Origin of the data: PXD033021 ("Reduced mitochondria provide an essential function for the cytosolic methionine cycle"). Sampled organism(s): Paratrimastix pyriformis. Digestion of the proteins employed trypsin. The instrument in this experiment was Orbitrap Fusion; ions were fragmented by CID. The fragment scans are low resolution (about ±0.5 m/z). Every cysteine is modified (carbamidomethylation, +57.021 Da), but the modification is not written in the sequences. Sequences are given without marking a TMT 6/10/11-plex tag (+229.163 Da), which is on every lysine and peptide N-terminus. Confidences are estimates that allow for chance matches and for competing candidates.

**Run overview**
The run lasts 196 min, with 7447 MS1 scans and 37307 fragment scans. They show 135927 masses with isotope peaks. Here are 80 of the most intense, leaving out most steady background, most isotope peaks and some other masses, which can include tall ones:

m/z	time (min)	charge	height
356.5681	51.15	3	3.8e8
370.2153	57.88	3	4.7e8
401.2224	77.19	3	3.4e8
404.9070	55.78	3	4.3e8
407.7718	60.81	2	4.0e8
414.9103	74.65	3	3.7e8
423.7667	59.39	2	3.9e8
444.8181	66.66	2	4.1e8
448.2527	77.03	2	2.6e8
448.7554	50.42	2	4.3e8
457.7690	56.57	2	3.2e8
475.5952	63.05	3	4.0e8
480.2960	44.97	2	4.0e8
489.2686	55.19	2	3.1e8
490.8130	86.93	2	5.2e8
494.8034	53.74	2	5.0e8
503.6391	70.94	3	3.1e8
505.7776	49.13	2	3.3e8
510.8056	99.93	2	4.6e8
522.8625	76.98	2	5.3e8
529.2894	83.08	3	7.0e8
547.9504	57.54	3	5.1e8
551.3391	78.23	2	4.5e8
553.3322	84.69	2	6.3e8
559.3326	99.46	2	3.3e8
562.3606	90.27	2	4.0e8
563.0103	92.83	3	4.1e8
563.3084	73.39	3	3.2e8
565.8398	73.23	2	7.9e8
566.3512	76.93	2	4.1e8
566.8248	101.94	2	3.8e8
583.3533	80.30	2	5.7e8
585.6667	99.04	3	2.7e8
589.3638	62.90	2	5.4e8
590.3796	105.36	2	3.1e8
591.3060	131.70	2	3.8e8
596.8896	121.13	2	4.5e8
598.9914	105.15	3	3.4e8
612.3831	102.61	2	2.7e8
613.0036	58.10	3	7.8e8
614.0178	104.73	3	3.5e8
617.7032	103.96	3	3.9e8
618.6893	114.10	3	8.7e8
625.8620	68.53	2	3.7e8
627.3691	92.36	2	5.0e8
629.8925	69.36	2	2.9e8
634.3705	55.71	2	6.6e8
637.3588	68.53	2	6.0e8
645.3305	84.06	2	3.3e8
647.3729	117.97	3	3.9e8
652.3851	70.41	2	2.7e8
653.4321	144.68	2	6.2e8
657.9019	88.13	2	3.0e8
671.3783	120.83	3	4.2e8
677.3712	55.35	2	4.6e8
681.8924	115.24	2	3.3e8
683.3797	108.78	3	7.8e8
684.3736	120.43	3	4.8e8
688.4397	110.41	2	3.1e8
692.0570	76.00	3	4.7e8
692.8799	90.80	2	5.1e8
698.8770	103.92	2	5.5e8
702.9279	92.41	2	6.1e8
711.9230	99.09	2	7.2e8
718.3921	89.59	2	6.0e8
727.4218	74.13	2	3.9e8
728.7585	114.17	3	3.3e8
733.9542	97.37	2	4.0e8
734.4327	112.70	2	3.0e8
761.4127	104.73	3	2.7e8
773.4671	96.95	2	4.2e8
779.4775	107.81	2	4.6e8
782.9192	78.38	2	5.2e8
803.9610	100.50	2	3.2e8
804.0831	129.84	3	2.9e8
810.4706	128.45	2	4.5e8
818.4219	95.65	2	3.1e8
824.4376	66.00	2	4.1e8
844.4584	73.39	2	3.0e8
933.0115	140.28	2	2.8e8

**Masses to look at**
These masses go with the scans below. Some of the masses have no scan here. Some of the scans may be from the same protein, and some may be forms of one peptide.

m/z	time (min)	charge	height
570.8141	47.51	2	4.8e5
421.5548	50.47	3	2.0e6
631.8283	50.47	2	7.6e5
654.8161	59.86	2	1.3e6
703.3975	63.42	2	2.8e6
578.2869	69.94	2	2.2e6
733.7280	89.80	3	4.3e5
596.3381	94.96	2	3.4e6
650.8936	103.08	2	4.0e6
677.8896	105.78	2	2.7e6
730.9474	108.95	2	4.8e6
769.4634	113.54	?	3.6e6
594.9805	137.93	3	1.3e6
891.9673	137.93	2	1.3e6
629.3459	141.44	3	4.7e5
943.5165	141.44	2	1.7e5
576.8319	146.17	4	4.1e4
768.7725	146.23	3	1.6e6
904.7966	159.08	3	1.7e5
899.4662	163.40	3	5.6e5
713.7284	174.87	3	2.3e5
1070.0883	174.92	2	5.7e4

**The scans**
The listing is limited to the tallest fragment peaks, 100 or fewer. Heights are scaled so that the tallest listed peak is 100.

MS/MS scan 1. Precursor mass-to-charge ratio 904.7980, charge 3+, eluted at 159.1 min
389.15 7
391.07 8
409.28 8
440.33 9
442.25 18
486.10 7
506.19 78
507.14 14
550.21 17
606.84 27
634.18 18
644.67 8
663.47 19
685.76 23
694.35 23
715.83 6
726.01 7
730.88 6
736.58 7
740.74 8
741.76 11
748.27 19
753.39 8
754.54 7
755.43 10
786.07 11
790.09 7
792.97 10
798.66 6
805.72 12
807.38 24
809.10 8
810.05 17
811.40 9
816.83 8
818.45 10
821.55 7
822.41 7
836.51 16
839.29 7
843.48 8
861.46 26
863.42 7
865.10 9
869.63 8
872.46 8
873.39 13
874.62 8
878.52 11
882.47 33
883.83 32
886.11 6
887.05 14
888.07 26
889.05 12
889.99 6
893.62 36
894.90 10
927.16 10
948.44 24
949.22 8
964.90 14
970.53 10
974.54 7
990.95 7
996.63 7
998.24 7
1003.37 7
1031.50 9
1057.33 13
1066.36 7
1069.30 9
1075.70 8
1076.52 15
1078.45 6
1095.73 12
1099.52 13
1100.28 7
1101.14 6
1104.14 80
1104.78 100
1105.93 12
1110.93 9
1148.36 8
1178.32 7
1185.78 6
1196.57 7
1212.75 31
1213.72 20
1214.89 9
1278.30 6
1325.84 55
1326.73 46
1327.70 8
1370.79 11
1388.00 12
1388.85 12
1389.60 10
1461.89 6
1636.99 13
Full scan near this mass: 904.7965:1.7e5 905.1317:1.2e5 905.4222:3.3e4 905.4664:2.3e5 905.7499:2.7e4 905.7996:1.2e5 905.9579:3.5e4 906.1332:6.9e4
Peak assignments: 409.28 is y3+ +SM[Oxidation]R; 506.19 is y4+ +P; 634.18 is y5+ +Q; 748.27 is y6+ +N; 861.46 is y7+ +L; 948.44 is y8+ +S; 1076.52 is y9+ +Q; 694.35 is y12++ +PTL; 872.46 is y15++ +EIL; 970.53 is b6+; 1099.52 is b7+ +E; 1212.75 is b8+ +I; 1325.84 is b9+ +L; 1636.99 is b12+ +PTL; 1104.14 is b17++; 391.07 is y3-H2O+; 843.48 is y7-H2O+; 1075.70 is y18-H2O++; 753.39 is b11-H2O++; 810.05 is b12-H2O++; 807.38 is b5+ or y14++; 507.14 is y4+ iso1; 1213.72 is b8+ iso1; 1326.73 is b9+ iso1
Candidate: TVDDFYEILPTLQSLNQPSM[Oxidation]R
Confidence: near certain
Protein: Dynein heavy chain 8 (PAPYR_5947, A0ABQ8ULL9)

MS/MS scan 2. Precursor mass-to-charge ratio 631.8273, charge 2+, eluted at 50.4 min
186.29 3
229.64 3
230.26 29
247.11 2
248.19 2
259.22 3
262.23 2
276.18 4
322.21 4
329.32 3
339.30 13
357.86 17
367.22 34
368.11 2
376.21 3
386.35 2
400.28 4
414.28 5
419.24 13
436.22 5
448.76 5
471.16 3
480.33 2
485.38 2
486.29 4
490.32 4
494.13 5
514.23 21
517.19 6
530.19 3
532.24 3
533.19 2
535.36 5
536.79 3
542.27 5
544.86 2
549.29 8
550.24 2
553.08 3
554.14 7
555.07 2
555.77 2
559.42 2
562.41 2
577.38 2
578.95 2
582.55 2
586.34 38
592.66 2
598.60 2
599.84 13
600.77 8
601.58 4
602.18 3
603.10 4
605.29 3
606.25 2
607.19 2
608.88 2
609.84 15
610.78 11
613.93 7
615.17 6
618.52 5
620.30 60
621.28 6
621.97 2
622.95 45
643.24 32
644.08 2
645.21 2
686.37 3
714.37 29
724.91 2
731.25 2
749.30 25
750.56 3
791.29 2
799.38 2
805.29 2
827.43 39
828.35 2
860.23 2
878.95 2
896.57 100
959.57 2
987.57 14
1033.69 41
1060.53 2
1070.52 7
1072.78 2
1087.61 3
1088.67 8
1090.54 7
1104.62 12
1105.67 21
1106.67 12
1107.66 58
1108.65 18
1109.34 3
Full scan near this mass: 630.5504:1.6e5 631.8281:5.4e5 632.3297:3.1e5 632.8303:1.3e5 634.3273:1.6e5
Peak assignments: 276.18 is y2+ +TR; 436.22 is y3+ +C; 549.29 is y4+ +I; 620.30 is y5+ +A; 749.30 is y6+ +E; 896.57 is y7+ +F; 367.22 is b1+ +H; 514.23 is b2+ +F; 643.24 is b3+ +E; 714.37 is b4+ +A; 357.86 is b4++; 827.43 is b5+ +I; 987.57 is b6+ +C; 1088.67 is b7+ +T; 259.22 is y2-NH3+; 419.24 is y3-NH3+; 532.24 is y4-NH3+; 1070.52 is b7-H2O+; 339.30 is a1+; 486.29 is a2+; 622.95 is precursor-H2O++; 368.11 is b1+ iso1; 550.24 is y4+ iso1; 621.28 is y5+ iso1; 644.08 is b3+ iso1; 828.35 is b5+ iso1
Candidate: HFEAICTR
Confidence: very likely
Protein: Dynein heavy chain 8 (PAPYR_5947, A0ABQ8ULL9)

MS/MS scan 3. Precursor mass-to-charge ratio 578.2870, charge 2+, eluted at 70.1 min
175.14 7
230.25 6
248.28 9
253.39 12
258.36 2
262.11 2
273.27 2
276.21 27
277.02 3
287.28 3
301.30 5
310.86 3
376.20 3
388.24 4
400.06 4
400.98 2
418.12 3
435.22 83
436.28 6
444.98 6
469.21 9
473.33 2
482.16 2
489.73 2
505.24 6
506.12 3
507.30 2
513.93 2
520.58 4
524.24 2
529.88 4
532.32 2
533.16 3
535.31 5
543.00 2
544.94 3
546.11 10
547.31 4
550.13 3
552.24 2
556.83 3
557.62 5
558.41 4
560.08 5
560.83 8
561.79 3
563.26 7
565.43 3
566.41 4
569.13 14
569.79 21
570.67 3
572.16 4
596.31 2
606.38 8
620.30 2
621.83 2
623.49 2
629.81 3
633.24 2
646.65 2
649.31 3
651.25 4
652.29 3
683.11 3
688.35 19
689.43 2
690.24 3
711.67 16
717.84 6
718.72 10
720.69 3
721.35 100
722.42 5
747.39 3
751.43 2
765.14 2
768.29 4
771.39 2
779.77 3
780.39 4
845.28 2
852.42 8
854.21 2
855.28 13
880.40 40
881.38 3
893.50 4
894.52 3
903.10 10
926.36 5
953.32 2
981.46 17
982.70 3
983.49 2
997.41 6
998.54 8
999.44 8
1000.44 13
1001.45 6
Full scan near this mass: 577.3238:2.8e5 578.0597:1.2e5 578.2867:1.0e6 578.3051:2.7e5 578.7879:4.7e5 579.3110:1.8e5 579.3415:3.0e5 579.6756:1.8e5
Peak assignments: 175.14 is y1+ +R; 435.22 is y3+ +ME; 768.29 is y6+ +FAD; 855.28 is y7+ +S; 301.30 is b1+ +A; 388.24 is b2+ +S; 535.31 is b3+ +F; 606.38 is b4+ +A; 721.35 is b5+ +D; 852.42 is b6+ +M; 981.46 is b7+ +E; 532.32 is y4-H2O+; 273.27 is a1+; 569.13 is precursor-H2O++; 436.28 is y3+ iso1; 722.42 is b5+ iso1
Candidate: ASFADMER
Confidence: near certain
Protein: Dynein heavy chain 8 (PAPYR_5947, A0ABQ8ULL9)

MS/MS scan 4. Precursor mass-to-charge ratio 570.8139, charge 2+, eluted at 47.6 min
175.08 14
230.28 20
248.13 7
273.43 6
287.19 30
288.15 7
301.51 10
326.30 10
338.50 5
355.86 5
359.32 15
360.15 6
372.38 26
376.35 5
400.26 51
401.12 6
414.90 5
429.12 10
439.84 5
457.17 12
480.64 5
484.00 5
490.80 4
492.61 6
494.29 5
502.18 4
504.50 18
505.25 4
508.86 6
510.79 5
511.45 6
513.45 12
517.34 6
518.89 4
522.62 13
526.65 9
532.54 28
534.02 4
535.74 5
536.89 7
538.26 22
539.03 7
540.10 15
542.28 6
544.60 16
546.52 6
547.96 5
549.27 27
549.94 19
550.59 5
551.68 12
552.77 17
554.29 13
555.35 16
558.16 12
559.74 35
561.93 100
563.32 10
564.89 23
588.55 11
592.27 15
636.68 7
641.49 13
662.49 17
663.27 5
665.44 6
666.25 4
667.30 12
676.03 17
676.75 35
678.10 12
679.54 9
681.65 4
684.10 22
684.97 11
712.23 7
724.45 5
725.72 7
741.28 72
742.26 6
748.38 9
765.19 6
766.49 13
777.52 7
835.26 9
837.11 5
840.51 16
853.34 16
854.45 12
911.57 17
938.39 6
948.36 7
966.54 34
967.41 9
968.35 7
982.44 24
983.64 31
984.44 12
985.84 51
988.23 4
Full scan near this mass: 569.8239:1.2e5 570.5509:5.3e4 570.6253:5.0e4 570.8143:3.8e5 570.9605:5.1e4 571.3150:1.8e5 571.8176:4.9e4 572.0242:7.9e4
Peak assignments: 175.08 is y1+ +R; 549.27 is y5+; 840.51 is y7+ +QY; 429.12 is b2+ +AQ; 592.27 is b3+ +Y; 679.54 is b4+ +S; 766.49 is b5+ +S; 853.34 is b6+ +S; 966.54 is b7+ +L; 748.38 is b5-H2O+; 561.93 is precursor-H2O++; 967.41 is b7+ iso1
Candidate: AQYSSSLR
Confidence: near certain
Protein: Dynein heavy chain 8 (PAPYR_5947, A0ABQ8ULL9)

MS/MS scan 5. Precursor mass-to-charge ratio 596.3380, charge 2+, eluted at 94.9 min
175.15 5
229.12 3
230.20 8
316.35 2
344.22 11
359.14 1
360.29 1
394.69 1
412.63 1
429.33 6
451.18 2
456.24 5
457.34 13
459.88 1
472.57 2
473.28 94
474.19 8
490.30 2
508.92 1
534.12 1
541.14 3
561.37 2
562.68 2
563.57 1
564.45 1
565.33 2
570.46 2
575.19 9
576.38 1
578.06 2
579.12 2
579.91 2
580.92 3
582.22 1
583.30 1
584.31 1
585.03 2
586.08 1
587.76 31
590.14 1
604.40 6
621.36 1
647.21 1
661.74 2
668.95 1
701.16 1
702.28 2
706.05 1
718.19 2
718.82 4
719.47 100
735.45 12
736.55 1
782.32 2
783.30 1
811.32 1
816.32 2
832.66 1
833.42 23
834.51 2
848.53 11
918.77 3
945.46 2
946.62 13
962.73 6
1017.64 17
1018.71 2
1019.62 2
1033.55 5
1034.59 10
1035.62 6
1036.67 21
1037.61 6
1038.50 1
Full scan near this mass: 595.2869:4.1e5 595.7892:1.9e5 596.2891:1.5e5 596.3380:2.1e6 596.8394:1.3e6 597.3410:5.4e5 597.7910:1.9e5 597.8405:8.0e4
Peak assignments: 175.15 is y1+ +R; 473.28 is y4+ +NIA; 735.45 is y6+ +FD; 848.53 is y7+ +I; 344.22 is b1+ +N; 457.34 is b2+ +I; 604.40 is b3+ +F; 719.47 is b4+ +D; 833.42 is b5+ +N; 946.62 is b6+ +I; 1017.64 is b7+ +A; 229.12 is y2-NH3+; 456.24 is y4-NH3+; 316.35 is a1+; 429.33 is a2+; 587.76 is precursor-H2O++; 474.19 is y4+ iso1; 736.55 is y6+ iso1; 834.51 is b5+ iso1; 1018.71 is b7+ iso1
Candidate: NIFDNIAR
Confidence: near certain
Protein: Dynein heavy chain 8 (PAPYR_5947, A0ABQ8ULL9)

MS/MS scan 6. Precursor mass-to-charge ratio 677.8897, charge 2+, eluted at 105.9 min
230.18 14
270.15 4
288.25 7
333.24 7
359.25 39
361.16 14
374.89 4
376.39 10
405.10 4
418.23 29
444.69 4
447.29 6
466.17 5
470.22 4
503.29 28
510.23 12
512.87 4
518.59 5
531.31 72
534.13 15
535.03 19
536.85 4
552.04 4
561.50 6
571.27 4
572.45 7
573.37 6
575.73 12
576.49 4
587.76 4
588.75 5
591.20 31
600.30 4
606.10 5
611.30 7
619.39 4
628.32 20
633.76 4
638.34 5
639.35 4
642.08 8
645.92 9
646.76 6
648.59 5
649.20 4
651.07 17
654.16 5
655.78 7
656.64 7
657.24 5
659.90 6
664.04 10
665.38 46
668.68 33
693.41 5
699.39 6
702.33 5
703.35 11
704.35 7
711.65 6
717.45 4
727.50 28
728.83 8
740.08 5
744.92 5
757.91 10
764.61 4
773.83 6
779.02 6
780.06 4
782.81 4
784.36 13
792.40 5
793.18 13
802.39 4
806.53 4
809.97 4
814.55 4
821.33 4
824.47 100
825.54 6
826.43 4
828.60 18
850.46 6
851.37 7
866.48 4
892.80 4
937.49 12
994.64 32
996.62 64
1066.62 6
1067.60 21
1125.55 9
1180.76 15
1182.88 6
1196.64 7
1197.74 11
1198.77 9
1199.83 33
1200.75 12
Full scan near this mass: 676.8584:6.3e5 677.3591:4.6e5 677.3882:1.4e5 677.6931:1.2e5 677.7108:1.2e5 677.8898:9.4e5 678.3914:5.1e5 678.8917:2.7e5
Peak assignments: 288.25 is y2+ +IR; 359.25 is y3+ +A; 571.27 is y5+ +PD; 824.47 is y8+ +PVG; 937.49 is y9+ +L; 994.64 is y10+ +G; 361.16 is b1+ +M; 418.23 is b2+ +G; 531.31 is b3+ +L; 784.36 is b6+ +PVG; 996.62 is b8+ +PD; 1067.60 is b9+ +A; 1180.76 is b10+ +I; 270.15 is y2-H2O+; 806.53 is y8-H2O+; 333.24 is a1+; 503.29 is a3+; 600.30 is a4+; 628.32 is y6+ or b4+; 727.50 is y7+ or b5+; 668.68 is precursor-H2O++; 825.54 is y8+ iso1
Candidate: MGLPVGPDAIR
Confidence: near certain
Protein: Dynein heavy chain 8 (PAPYR_5947, A0ABQ8ULL9)

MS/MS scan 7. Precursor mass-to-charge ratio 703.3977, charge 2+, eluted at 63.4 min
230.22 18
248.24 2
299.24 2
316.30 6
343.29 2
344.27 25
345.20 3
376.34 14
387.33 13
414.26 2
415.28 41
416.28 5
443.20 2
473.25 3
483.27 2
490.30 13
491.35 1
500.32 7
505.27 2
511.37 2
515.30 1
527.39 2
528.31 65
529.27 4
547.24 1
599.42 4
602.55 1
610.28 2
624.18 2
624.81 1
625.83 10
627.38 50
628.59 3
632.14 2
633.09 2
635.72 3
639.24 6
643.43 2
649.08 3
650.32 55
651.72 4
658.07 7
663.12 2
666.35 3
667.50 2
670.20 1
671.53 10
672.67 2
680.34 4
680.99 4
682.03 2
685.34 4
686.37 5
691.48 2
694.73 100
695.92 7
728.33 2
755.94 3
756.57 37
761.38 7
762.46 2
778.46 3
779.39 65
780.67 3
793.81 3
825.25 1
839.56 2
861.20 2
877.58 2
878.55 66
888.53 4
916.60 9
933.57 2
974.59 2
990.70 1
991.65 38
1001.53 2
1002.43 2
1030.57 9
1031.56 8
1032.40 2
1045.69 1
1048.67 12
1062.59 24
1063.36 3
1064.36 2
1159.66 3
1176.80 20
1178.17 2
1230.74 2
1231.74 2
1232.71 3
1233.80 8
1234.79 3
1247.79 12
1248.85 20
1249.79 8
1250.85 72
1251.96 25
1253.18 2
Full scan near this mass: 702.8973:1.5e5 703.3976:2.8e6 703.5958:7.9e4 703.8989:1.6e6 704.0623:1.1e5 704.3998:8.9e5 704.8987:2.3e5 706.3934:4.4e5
Peak assignments: 376.34 is y1+ +K; 490.30 is y2+ +N; 650.32 is y3+ +C; 779.39 is y4+ +E; 878.55 is y5+ +V; 991.65 is y6+ +L; 1062.59 is y7+ +A; 344.27 is b1+ +N; 415.28 is b2+ +A; 528.31 is b3+ +L; 627.38 is b4+ +V; 756.57 is b5+ +E; 916.60 is b6+ +C; 1030.57 is b7+ +N; 473.25 is y2-NH3+; 761.38 is y4-H2O+; 511.37 is b3-NH3+; 610.28 is b4-NH3+; 316.30 is a1+; 387.33 is a2+; 500.32 is a3+; 599.42 is a4+; 888.53 is a6+; 694.73 is precursor-H2O++; 416.28 is b2+ iso1; 491.35 is y2+ iso1; 529.27 is b3+ iso1
Candidate: NALVECNK
Confidence: near certain
Protein: Dynein heavy chain 8 (PAPYR_5947, A0ABQ8ULL9)

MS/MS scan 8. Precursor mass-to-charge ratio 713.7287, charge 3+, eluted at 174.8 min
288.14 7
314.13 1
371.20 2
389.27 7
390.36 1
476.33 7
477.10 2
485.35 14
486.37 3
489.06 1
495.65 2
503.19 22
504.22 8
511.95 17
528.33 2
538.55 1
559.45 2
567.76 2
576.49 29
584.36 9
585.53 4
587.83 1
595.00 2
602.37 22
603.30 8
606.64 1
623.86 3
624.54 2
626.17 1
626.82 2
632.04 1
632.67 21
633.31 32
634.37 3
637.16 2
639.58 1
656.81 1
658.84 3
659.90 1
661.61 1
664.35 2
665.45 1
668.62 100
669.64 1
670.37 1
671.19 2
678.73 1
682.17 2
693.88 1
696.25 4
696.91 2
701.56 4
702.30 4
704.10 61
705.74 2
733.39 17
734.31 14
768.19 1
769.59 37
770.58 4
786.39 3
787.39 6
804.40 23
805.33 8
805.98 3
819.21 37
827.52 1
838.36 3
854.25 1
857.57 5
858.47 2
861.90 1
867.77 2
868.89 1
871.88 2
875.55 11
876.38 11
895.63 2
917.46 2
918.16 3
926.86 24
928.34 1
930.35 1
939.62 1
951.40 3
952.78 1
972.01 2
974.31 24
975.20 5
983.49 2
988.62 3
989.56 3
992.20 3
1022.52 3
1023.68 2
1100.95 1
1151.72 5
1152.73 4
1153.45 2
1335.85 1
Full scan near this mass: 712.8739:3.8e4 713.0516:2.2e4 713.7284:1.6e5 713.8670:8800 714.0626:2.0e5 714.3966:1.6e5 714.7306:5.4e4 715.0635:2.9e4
Peak assignments: 288.14 is y2+ +LR; 389.27 is y3+ +T; 503.19 is y4+ +N; 602.37 is y5+ +V; 733.39 is y6+ +M; 804.40 is y7+ +A; 875.55 is y8+ +A; 988.62 is y9+ +I; 559.45 is y10++ +E; 838.36 is b6+; 951.40 is b7+ +L; 1022.52 is b8+ +A; 511.95 is b8++; 1151.72 is b9+ +E; 576.49 is b9++; 633.31 is b10++ +I; 668.62 is b11++ +A; 704.10 is b12++ +A; 769.59 is b13++ +M; 819.21 is b14++ +V; 876.38 is b15++ +N; 926.86 is b16++ +T; 485.35 is y4-H2O+; 584.36 is y5-H2O+; 786.39 is y7-H2O+; 787.39 is y7-NH3+; 623.86 is b10-H2O++; 917.46 is b16-H2O++; 974.31 is b17-H2O++; 390.36 is y3+ iso1; 486.37 is y4-H2O+ iso1; 504.22 is y4+ iso1; 585.53 is y5-H2O+ iso1; 603.30 is y5+ iso1; 805.33 is y7+ iso1; 1023.68 is b8+ iso1; 1152.73 is b9+ iso1
Candidate: PLADPDLAEIAAMVNTLR
Confidence: near certain
Protein: Dynein heavy chain 8 (PAPYR_5947, A0ABQ8ULL9)

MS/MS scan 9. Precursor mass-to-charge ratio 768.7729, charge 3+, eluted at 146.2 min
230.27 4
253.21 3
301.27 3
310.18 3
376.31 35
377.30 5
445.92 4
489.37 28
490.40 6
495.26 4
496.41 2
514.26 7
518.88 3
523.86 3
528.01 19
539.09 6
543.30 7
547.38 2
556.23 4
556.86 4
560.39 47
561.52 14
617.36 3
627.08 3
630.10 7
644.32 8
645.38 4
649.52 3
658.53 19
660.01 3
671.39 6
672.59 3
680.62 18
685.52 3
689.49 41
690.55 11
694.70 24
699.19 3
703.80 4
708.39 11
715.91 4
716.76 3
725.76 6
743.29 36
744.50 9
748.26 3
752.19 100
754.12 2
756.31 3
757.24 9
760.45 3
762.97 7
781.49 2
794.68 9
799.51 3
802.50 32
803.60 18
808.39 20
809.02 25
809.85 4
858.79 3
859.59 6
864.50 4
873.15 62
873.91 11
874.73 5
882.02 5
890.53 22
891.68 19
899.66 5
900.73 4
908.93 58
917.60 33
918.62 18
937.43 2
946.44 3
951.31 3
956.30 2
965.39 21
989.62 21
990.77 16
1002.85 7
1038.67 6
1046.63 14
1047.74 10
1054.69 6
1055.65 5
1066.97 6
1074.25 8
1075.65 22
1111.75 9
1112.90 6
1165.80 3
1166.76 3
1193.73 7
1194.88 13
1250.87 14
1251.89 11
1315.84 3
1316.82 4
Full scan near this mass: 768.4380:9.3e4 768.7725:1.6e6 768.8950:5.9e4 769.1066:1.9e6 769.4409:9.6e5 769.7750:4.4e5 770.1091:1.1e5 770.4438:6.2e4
Peak assignments: 376.31 is y1+ +K; 489.37 is y2+ +I; 560.39 is y3+ +A; 689.49 is y4+ +E; 802.50 is y5+ +L; 917.60 is y6+ +D; 1054.69 is y7+ +H; 528.01 is y7++; 1111.75 is y8+ +G; 1315.84 is y10+ +GF; 658.53 is y10++; 708.39 is y11++ +V; 781.49 is y12++ +F; 301.27 is b1+ +A; 644.32 is b4+ +LET; 890.53 is b6+ +VF; 989.62 is b7+ +V; 1046.63 is b8+ +G; 523.86 is b8++; 1193.73 is b9+ +F; 694.70 is b11++ +GH; 752.19 is b12++ +D; 808.39 is b13++ +L; 873.15 is b14++ +E; 908.93 is b15++ +A; 965.39 is b16++ +I; 377.30 is y1+ iso1; 490.40 is y2+ iso1; 561.52 is y3+ iso1; 645.38 is b4+ iso1; 690.55 is y4+ iso1; 803.60 is y5+ iso1; 918.62 is y6+ iso1; 990.77 is b7+ iso1; 1047.74 is b8+ iso1; 1112.90 is y8+ iso1
Candidate: ALETVFVGFGHDLEAIK
Confidence: near certain
Protein: Dynein heavy chain 8 (PAPYR_5947, A0ABQ8ULL9)

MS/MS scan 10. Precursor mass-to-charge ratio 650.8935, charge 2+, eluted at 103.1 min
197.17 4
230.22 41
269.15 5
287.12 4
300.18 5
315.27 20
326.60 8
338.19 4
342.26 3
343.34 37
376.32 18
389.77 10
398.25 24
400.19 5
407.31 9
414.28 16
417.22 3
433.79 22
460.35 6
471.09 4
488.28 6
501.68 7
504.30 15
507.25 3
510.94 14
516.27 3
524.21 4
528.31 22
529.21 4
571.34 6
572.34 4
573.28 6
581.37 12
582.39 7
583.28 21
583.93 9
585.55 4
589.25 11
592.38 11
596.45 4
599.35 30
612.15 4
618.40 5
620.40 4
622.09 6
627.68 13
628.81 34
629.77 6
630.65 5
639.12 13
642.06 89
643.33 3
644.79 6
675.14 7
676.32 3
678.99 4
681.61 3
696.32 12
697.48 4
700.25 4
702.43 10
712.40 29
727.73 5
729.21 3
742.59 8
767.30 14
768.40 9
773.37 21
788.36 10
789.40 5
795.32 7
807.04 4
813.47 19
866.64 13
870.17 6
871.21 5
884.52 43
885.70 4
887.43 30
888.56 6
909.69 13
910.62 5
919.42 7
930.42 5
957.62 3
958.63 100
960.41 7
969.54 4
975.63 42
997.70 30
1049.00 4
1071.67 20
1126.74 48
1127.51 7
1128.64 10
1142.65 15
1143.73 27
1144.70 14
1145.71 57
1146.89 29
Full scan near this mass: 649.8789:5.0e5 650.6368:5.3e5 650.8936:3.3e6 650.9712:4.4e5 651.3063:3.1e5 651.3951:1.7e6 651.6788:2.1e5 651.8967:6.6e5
Peak assignments: 417.22 is y3+ +IER; 488.28 is y4+ +A; 589.25 is y5+ +T; 702.43 is y6+ +L; 773.37 is y7+ +A; 887.43 is y8+ +N; 958.63 is y9+ +A; 343.34 is b1+ +I; 414.28 is b2+ +A; 528.31 is b3+ +N; 599.35 is b4+ +A; 712.40 is b5+ +L; 813.47 is b6+ +T; 884.52 is b7+ +A; 997.70 is b8+ +I; 1126.74 is b9+ +E; 287.12 is y2-NH3+; 400.19 is y3-NH3+; 581.37 is b4-H2O+; 315.27 is a1+; 642.06 is precursor-H2O++; 529.21 is b3+ iso1; 885.70 is b7+ iso1; 888.56 is y8+ iso1
Candidate: IANALTAIER
Confidence: near certain
Protein: Dynein heavy chain 8 (PAPYR_5947, A0ABQ8ULL9)

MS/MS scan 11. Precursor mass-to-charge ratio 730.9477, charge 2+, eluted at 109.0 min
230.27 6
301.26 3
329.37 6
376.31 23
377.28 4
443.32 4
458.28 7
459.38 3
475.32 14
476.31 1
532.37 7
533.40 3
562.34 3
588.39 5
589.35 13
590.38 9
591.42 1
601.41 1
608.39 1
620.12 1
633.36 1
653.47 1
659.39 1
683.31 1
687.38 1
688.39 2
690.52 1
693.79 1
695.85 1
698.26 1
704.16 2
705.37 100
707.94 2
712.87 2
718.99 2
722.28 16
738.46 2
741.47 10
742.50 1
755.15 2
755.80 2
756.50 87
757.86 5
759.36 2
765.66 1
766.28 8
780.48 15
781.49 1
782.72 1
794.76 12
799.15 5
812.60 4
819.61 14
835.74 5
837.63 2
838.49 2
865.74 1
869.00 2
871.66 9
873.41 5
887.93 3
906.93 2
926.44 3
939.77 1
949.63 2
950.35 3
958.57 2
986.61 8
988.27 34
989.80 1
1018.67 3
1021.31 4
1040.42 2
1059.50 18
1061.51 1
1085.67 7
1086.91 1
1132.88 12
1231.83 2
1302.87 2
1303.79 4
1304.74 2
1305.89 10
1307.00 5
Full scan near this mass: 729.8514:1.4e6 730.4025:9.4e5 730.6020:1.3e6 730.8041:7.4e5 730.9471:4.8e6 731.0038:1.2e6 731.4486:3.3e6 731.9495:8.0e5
Peak assignments: 376.31 is y1+ +K; 475.32 is y2+ +V; 588.39 is y3+ +I; 756.50 is y5+ +PA; 871.66 is y6+ +D; 1018.67 is y7+ +F; 1132.88 is y8+ +N; 329.37 is b1+ +V; 443.32 is b2+ +N; 590.38 is b3+ +F; 705.37 is b4+ +D; 873.41 is b6+ +PA; 986.61 is b7+ +I; 1085.67 is b8+ +V; 458.28 is y2-NH3+; 688.39 is b4-NH3+; 301.26 is a1+; 562.34 is a3+; 722.28 is precursor-H2O++; 377.28 is y1+ iso1; 459.38 is y2-NH3+ iso1; 476.31 is y2+ iso1; 591.42 is b3+ iso1
Candidate: VNFDPAIVK
Confidence: near certain
Protein: Dynein heavy chain 8 (PAPYR_5947, A0ABQ8ULL9)

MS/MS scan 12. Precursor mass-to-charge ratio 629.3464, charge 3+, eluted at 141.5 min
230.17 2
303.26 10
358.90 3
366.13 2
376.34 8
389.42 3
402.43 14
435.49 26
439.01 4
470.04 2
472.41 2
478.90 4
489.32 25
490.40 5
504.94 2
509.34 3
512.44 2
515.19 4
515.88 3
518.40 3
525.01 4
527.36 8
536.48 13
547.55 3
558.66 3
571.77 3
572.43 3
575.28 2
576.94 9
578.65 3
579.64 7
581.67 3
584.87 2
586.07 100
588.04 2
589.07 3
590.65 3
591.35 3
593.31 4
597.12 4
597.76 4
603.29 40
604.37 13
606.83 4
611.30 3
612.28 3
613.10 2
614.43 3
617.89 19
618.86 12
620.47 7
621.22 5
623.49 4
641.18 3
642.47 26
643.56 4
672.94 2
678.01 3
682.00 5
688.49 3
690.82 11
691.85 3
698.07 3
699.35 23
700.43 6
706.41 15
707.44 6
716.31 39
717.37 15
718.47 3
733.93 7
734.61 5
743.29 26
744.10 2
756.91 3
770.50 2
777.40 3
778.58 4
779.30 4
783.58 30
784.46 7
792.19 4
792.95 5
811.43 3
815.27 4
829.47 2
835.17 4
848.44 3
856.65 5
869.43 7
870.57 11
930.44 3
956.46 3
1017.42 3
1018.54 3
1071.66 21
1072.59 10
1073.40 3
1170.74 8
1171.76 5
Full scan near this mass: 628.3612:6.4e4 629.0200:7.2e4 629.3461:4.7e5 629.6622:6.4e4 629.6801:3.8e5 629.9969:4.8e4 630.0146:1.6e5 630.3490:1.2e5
Peak assignments: 303.26 is y2+ +QR; 402.43 is y3+ +V; 489.32 is y4+ +S; 603.29 is y5+ +N; 716.31 is y6+ +I; 593.31 is b3+ +LYS; 706.41 is b4+ +L; 869.43 is b5+ +Y; 435.49 is b5++; 956.46 is b6+ +S; 1071.66 is b7+ +D; 536.48 is b7++; 1170.74 is b8+ +V; 586.07 is b8++; 642.47 is b9++ +I; 743.29 is b11++ +NS; 527.36 is b7-H2O++; 576.94 is b8-H2O++; 783.58 is b12-H2O++; 690.82 is y12++ or b10-H2O++; 699.35 is b10++ or y6-NH3+; 490.40 is y4+ iso1; 604.37 is y5+ iso1; 707.44 is b4+ iso1; 717.37 is y6+ iso1; 1072.59 is b7+ iso1; 1171.76 is b8+ iso1
Candidate: LYSLYSDVINSVQR
Confidence: near certain
Protein: Dynein heavy chain 8 (PAPYR_5947, A0ABQ8ULL9)

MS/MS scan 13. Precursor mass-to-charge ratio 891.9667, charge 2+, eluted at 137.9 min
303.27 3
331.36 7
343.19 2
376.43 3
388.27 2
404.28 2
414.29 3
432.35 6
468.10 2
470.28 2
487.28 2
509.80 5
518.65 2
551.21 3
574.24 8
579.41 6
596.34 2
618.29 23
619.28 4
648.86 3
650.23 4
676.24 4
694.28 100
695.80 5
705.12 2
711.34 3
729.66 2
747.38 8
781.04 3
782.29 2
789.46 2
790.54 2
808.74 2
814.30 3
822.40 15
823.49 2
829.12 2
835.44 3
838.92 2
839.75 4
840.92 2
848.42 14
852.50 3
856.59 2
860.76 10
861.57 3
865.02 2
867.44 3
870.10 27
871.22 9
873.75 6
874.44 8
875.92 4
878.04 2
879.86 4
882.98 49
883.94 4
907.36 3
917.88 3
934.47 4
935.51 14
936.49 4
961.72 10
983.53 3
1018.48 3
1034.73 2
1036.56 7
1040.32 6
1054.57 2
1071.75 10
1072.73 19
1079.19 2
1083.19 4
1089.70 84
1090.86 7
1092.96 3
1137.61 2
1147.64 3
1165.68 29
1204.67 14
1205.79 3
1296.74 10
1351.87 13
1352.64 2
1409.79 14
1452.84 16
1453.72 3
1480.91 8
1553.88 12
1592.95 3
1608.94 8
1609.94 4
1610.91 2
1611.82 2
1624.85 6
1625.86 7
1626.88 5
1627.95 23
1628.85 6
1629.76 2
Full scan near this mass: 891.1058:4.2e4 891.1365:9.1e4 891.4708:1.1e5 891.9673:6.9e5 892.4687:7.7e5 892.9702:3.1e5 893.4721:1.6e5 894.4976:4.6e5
Peak assignments: 487.28 is y4+; 618.29 is y5+ +M; 747.38 is y6+ +E; 848.42 is y7+ +T; 961.72 is y8+ +L; 1089.70 is y9+ +Q; 1204.67 is y10+ +D; 1351.87 is y11+ +F; 1452.84 is y12+ +T; 331.36 is b1+ +T; 432.35 is b2+ +T; 579.41 is b3+ +F; 694.28 is b4+ +D; 822.40 is b5+ +Q; 935.51 is b6+ +L; 1036.56 is b7+ +T; 1165.68 is b8+ +E; 1296.74 is b9+ +M; 1409.79 is b10+ +L; 1480.91 is b11+ +A; 1608.94 is b12+ +Q; 470.28 is y4-NH3+; 1071.75 is y9-H2O+; 1072.73 is y9-NH3+; 414.29 is b2-H2O+; 1147.64 is b8-H2O+; 404.28 is a2+; 882.98 is precursor-H2O++; 619.28 is y5+ iso1; 823.49 is b5+ iso1; 936.49 is b6+ iso1; 1090.86 is y9+ iso1; 1205.79 is y10+ iso1; 1453.72 is y12+ iso1; 1609.94 is b12+ iso1
Candidate: TTFDQLTEMLAQR
Confidence: near certain
Protein: Dynein heavy chain 8 (PAPYR_5947, A0ABQ8ULL9)

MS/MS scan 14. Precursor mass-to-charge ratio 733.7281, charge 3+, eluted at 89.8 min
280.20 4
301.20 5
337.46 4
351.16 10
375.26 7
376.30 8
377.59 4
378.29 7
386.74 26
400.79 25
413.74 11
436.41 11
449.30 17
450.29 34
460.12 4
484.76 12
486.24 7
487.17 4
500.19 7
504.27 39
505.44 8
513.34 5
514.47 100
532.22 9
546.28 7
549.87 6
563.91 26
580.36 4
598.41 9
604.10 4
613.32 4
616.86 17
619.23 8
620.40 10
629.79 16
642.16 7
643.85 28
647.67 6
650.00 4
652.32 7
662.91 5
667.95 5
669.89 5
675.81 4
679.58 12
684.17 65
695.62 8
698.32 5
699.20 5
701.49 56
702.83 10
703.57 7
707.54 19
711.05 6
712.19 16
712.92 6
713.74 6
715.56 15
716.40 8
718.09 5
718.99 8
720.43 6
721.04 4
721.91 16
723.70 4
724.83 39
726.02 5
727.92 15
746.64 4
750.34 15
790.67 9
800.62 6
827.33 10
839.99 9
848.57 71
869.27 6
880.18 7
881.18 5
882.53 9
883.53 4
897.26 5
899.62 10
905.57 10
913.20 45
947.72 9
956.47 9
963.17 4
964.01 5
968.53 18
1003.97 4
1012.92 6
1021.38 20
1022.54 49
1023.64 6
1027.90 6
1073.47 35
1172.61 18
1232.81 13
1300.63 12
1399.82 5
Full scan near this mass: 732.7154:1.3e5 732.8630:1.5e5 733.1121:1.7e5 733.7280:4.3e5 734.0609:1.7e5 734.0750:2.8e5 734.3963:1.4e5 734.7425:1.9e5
Peak assignments: 375.26 is y3+ +SLR; 504.27 is y4+ +E; 619.23 is y5+ +D; 750.34 is y6+ +M; 1073.47 is y8+ +CY; 1172.61 is y9+ +V; 1300.63 is y10+ +Q; 701.49 is b2+ +KN; 351.16 is b2++; 800.62 is b3+ +V; 400.79 is b3++; 899.62 is b4+ +V; 450.29 is b4++; 514.47 is b5++ +Q; 563.91 is b6++ +V; 643.85 is b7++ +C; 848.57 is b10++ +YMD; 913.20 is b11++ +E; 956.47 is b12++ +S; 486.24 is y4-H2O+; 882.53 is b4-NH3+; 947.72 is b12-H2O++; 727.92 is precursor-H2O+++; 505.44 is y4+ iso1; 883.53 is b4-NH3+ iso1
Candidate: KNVVQVCYMDESLR
Confidence: near certain
Protein: Dynein heavy chain 8 (PAPYR_5947, A0ABQ8ULL9)

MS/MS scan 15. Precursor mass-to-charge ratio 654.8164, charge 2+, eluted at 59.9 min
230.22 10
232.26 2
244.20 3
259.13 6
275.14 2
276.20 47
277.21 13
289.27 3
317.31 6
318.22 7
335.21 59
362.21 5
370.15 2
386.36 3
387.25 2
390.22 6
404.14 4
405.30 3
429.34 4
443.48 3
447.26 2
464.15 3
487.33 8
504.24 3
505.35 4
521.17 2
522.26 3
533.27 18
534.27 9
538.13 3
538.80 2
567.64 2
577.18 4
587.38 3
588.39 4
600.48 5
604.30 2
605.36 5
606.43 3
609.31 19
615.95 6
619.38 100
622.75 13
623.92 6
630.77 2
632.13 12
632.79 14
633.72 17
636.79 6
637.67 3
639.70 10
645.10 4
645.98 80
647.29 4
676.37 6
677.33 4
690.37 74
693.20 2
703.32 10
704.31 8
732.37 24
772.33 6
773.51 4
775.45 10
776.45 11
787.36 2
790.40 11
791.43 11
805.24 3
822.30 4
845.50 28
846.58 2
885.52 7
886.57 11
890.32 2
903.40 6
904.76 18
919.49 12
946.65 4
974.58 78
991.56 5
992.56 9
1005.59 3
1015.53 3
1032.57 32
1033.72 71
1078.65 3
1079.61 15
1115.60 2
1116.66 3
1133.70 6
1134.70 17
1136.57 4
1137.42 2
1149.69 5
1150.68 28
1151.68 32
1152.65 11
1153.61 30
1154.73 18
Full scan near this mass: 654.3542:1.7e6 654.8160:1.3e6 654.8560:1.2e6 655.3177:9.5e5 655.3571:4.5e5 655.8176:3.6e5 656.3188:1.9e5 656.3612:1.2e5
Peak assignments: 335.21 is y2+ +CR; 464.15 is y3+ +E; 690.37 is y5+ +II; 919.49 is y7+ +ND; 390.22 is b1+ +C; 504.24 is b2+ +N; 619.38 is b3+ +D; 732.37 is b4+ +I; 845.50 is b5+ +I; 974.58 is b6+ +E; 1134.70 is b7+ +C; 318.22 is y2-NH3+; 447.26 is y3-NH3+; 787.36 is y6-H2O+; 487.33 is b2-NH3+; 362.21 is a1+; 645.98 is precursor-H2O++; 846.58 is b5+ iso1
Candidate: CNDIIECR
Confidence: near certain
Protein: Dynein heavy chain 8 (PAPYR_5947, A0ABQ8ULL9)

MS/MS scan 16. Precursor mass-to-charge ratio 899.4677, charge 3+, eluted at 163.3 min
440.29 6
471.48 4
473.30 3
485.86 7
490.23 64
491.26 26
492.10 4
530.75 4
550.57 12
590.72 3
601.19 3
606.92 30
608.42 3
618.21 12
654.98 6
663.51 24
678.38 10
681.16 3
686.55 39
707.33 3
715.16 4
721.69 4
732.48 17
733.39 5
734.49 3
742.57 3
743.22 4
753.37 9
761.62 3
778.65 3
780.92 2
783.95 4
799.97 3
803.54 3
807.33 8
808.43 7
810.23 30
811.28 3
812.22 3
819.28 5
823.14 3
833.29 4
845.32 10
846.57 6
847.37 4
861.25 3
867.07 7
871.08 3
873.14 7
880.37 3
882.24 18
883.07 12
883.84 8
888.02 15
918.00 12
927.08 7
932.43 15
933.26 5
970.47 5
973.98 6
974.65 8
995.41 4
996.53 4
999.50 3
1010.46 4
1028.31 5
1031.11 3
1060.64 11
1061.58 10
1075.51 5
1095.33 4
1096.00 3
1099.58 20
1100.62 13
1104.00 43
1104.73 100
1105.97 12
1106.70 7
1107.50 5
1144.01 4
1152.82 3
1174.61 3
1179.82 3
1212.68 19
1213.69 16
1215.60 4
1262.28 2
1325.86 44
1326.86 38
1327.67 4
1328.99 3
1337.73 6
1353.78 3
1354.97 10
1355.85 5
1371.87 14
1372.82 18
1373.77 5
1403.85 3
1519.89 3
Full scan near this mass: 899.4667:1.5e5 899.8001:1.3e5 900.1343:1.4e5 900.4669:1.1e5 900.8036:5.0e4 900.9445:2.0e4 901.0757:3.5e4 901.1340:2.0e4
Compared with scan 1, this peptide measures about 15.99 Da lighter. Shared peaks include scan 1's b6+, b7+, b8+, b9+ and b17++. Shifted by that mass: scan 1's y4+ to 490.23, y5+ to 618.21, y6+ to 732.48, y7+ to 845.32, y8+ to 932.43.
Peak assignments: 490.23 is y4+; 618.21 is y5+ +Q; 732.48 is y6+ +N; 845.32 is y7+ +L; 932.43 is y8+ +S; 1060.64 is y9+ +Q; 1371.87 is y12+ +PTL; 686.55 is y12++; 807.33 is b5+; 970.47 is b6+ +Y; 1099.58 is b7+ +E; 550.57 is b7++; 1212.68 is b8+ +I; 606.92 is b8++; 1325.86 is b9+ +L; 663.51 is b9++; 1104.00 is b17++; 753.37 is b11-H2O++; 810.23 is b12-H2O++; 491.26 is y4+ iso1; 733.39 is y6+ iso1; 933.26 is y8+ iso1; 1100.62 is b7+ iso1; 1213.69 is b8+ iso1; 1326.86 is b9+ iso1
Candidate: TVDDFYEILPTLQSLNQPSMR
Confidence: near certain
Protein: Dynein heavy chain 8 (PAPYR_5947, A0ABQ8ULL9)

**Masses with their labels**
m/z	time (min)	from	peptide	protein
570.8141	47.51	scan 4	AQYSSSLR	Dynein heavy chain 8 (A0ABQ8ULL9)
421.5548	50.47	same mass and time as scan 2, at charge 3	HFEAICTR	Dynein heavy chain 8 (A0ABQ8ULL9)
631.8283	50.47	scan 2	HFEAICTR	Dynein heavy chain 8 (A0ABQ8ULL9)
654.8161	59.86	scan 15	CNDIIECR	Dynein heavy chain 8 (A0ABQ8ULL9)
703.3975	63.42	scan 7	NALVECNK	Dynein heavy chain 8 (A0ABQ8ULL9)
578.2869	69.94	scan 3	ASFADMER	Dynein heavy chain 8 (A0ABQ8ULL9)
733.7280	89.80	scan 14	KNVVQVCYMDESLR	Dynein heavy chain 8 (A0ABQ8ULL9)
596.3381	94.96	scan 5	NIFDNIAR	Dynein heavy chain 8 (A0ABQ8ULL9)
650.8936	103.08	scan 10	IANALTAIER	Dynein heavy chain 8 (A0ABQ8ULL9)
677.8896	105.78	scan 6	MGLPVGPDAIR	Dynein heavy chain 8 (A0ABQ8ULL9)
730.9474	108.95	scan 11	VNFDPAIVK	Dynein heavy chain 8 (A0ABQ8ULL9)
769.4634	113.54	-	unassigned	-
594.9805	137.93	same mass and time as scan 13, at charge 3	TTFDQLTEMLAQR	Dynein heavy chain 8 (A0ABQ8ULL9)
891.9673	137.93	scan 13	TTFDQLTEMLAQR	Dynein heavy chain 8 (A0ABQ8ULL9)
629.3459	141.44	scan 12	LYSLYSDVINSVQR	Dynein heavy chain 8 (A0ABQ8ULL9)
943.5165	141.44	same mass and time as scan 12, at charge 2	LYSLYSDVINSVQR	Dynein heavy chain 8 (A0ABQ8ULL9)
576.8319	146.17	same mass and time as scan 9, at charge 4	ALETVFVGFGHDLEAIK	Dynein heavy chain 8 (A0ABQ8ULL9)
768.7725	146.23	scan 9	ALETVFVGFGHDLEAIK	Dynein heavy chain 8 (A0ABQ8ULL9)
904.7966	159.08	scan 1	TVDDFYEILPTLQSLNQPSM[Oxidation]R	Dynein heavy chain 8 (A0ABQ8ULL9)
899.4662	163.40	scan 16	TVDDFYEILPTLQSLNQPSMR	Dynein heavy chain 8 (A0ABQ8ULL9)
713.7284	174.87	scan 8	PLADPDLAEIAAMVNTLR	Dynein heavy chain 8 (A0ABQ8ULL9)
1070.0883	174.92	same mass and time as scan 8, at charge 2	PLADPDLAEIAAMVNTLR	Dynein heavy chain 8 (A0ABQ8ULL9)

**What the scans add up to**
- Scans 1, 2, 3, 4, 5, 6, 7, 8, 9, 10, 11, 12, 13, 14, 15 and 16: 15 peptides of Dynein heavy chain 8 (PAPYR_5947, A0ABQ8ULL9). These scans cover residues 71-78, 88-104, 209-217, 228-238, 248-260, 321-338, 626-633, 657-674, 820-827, 862-875, 919-939, 1151-1164, 1222-1229 and 1330-1337 of its 4255 residues.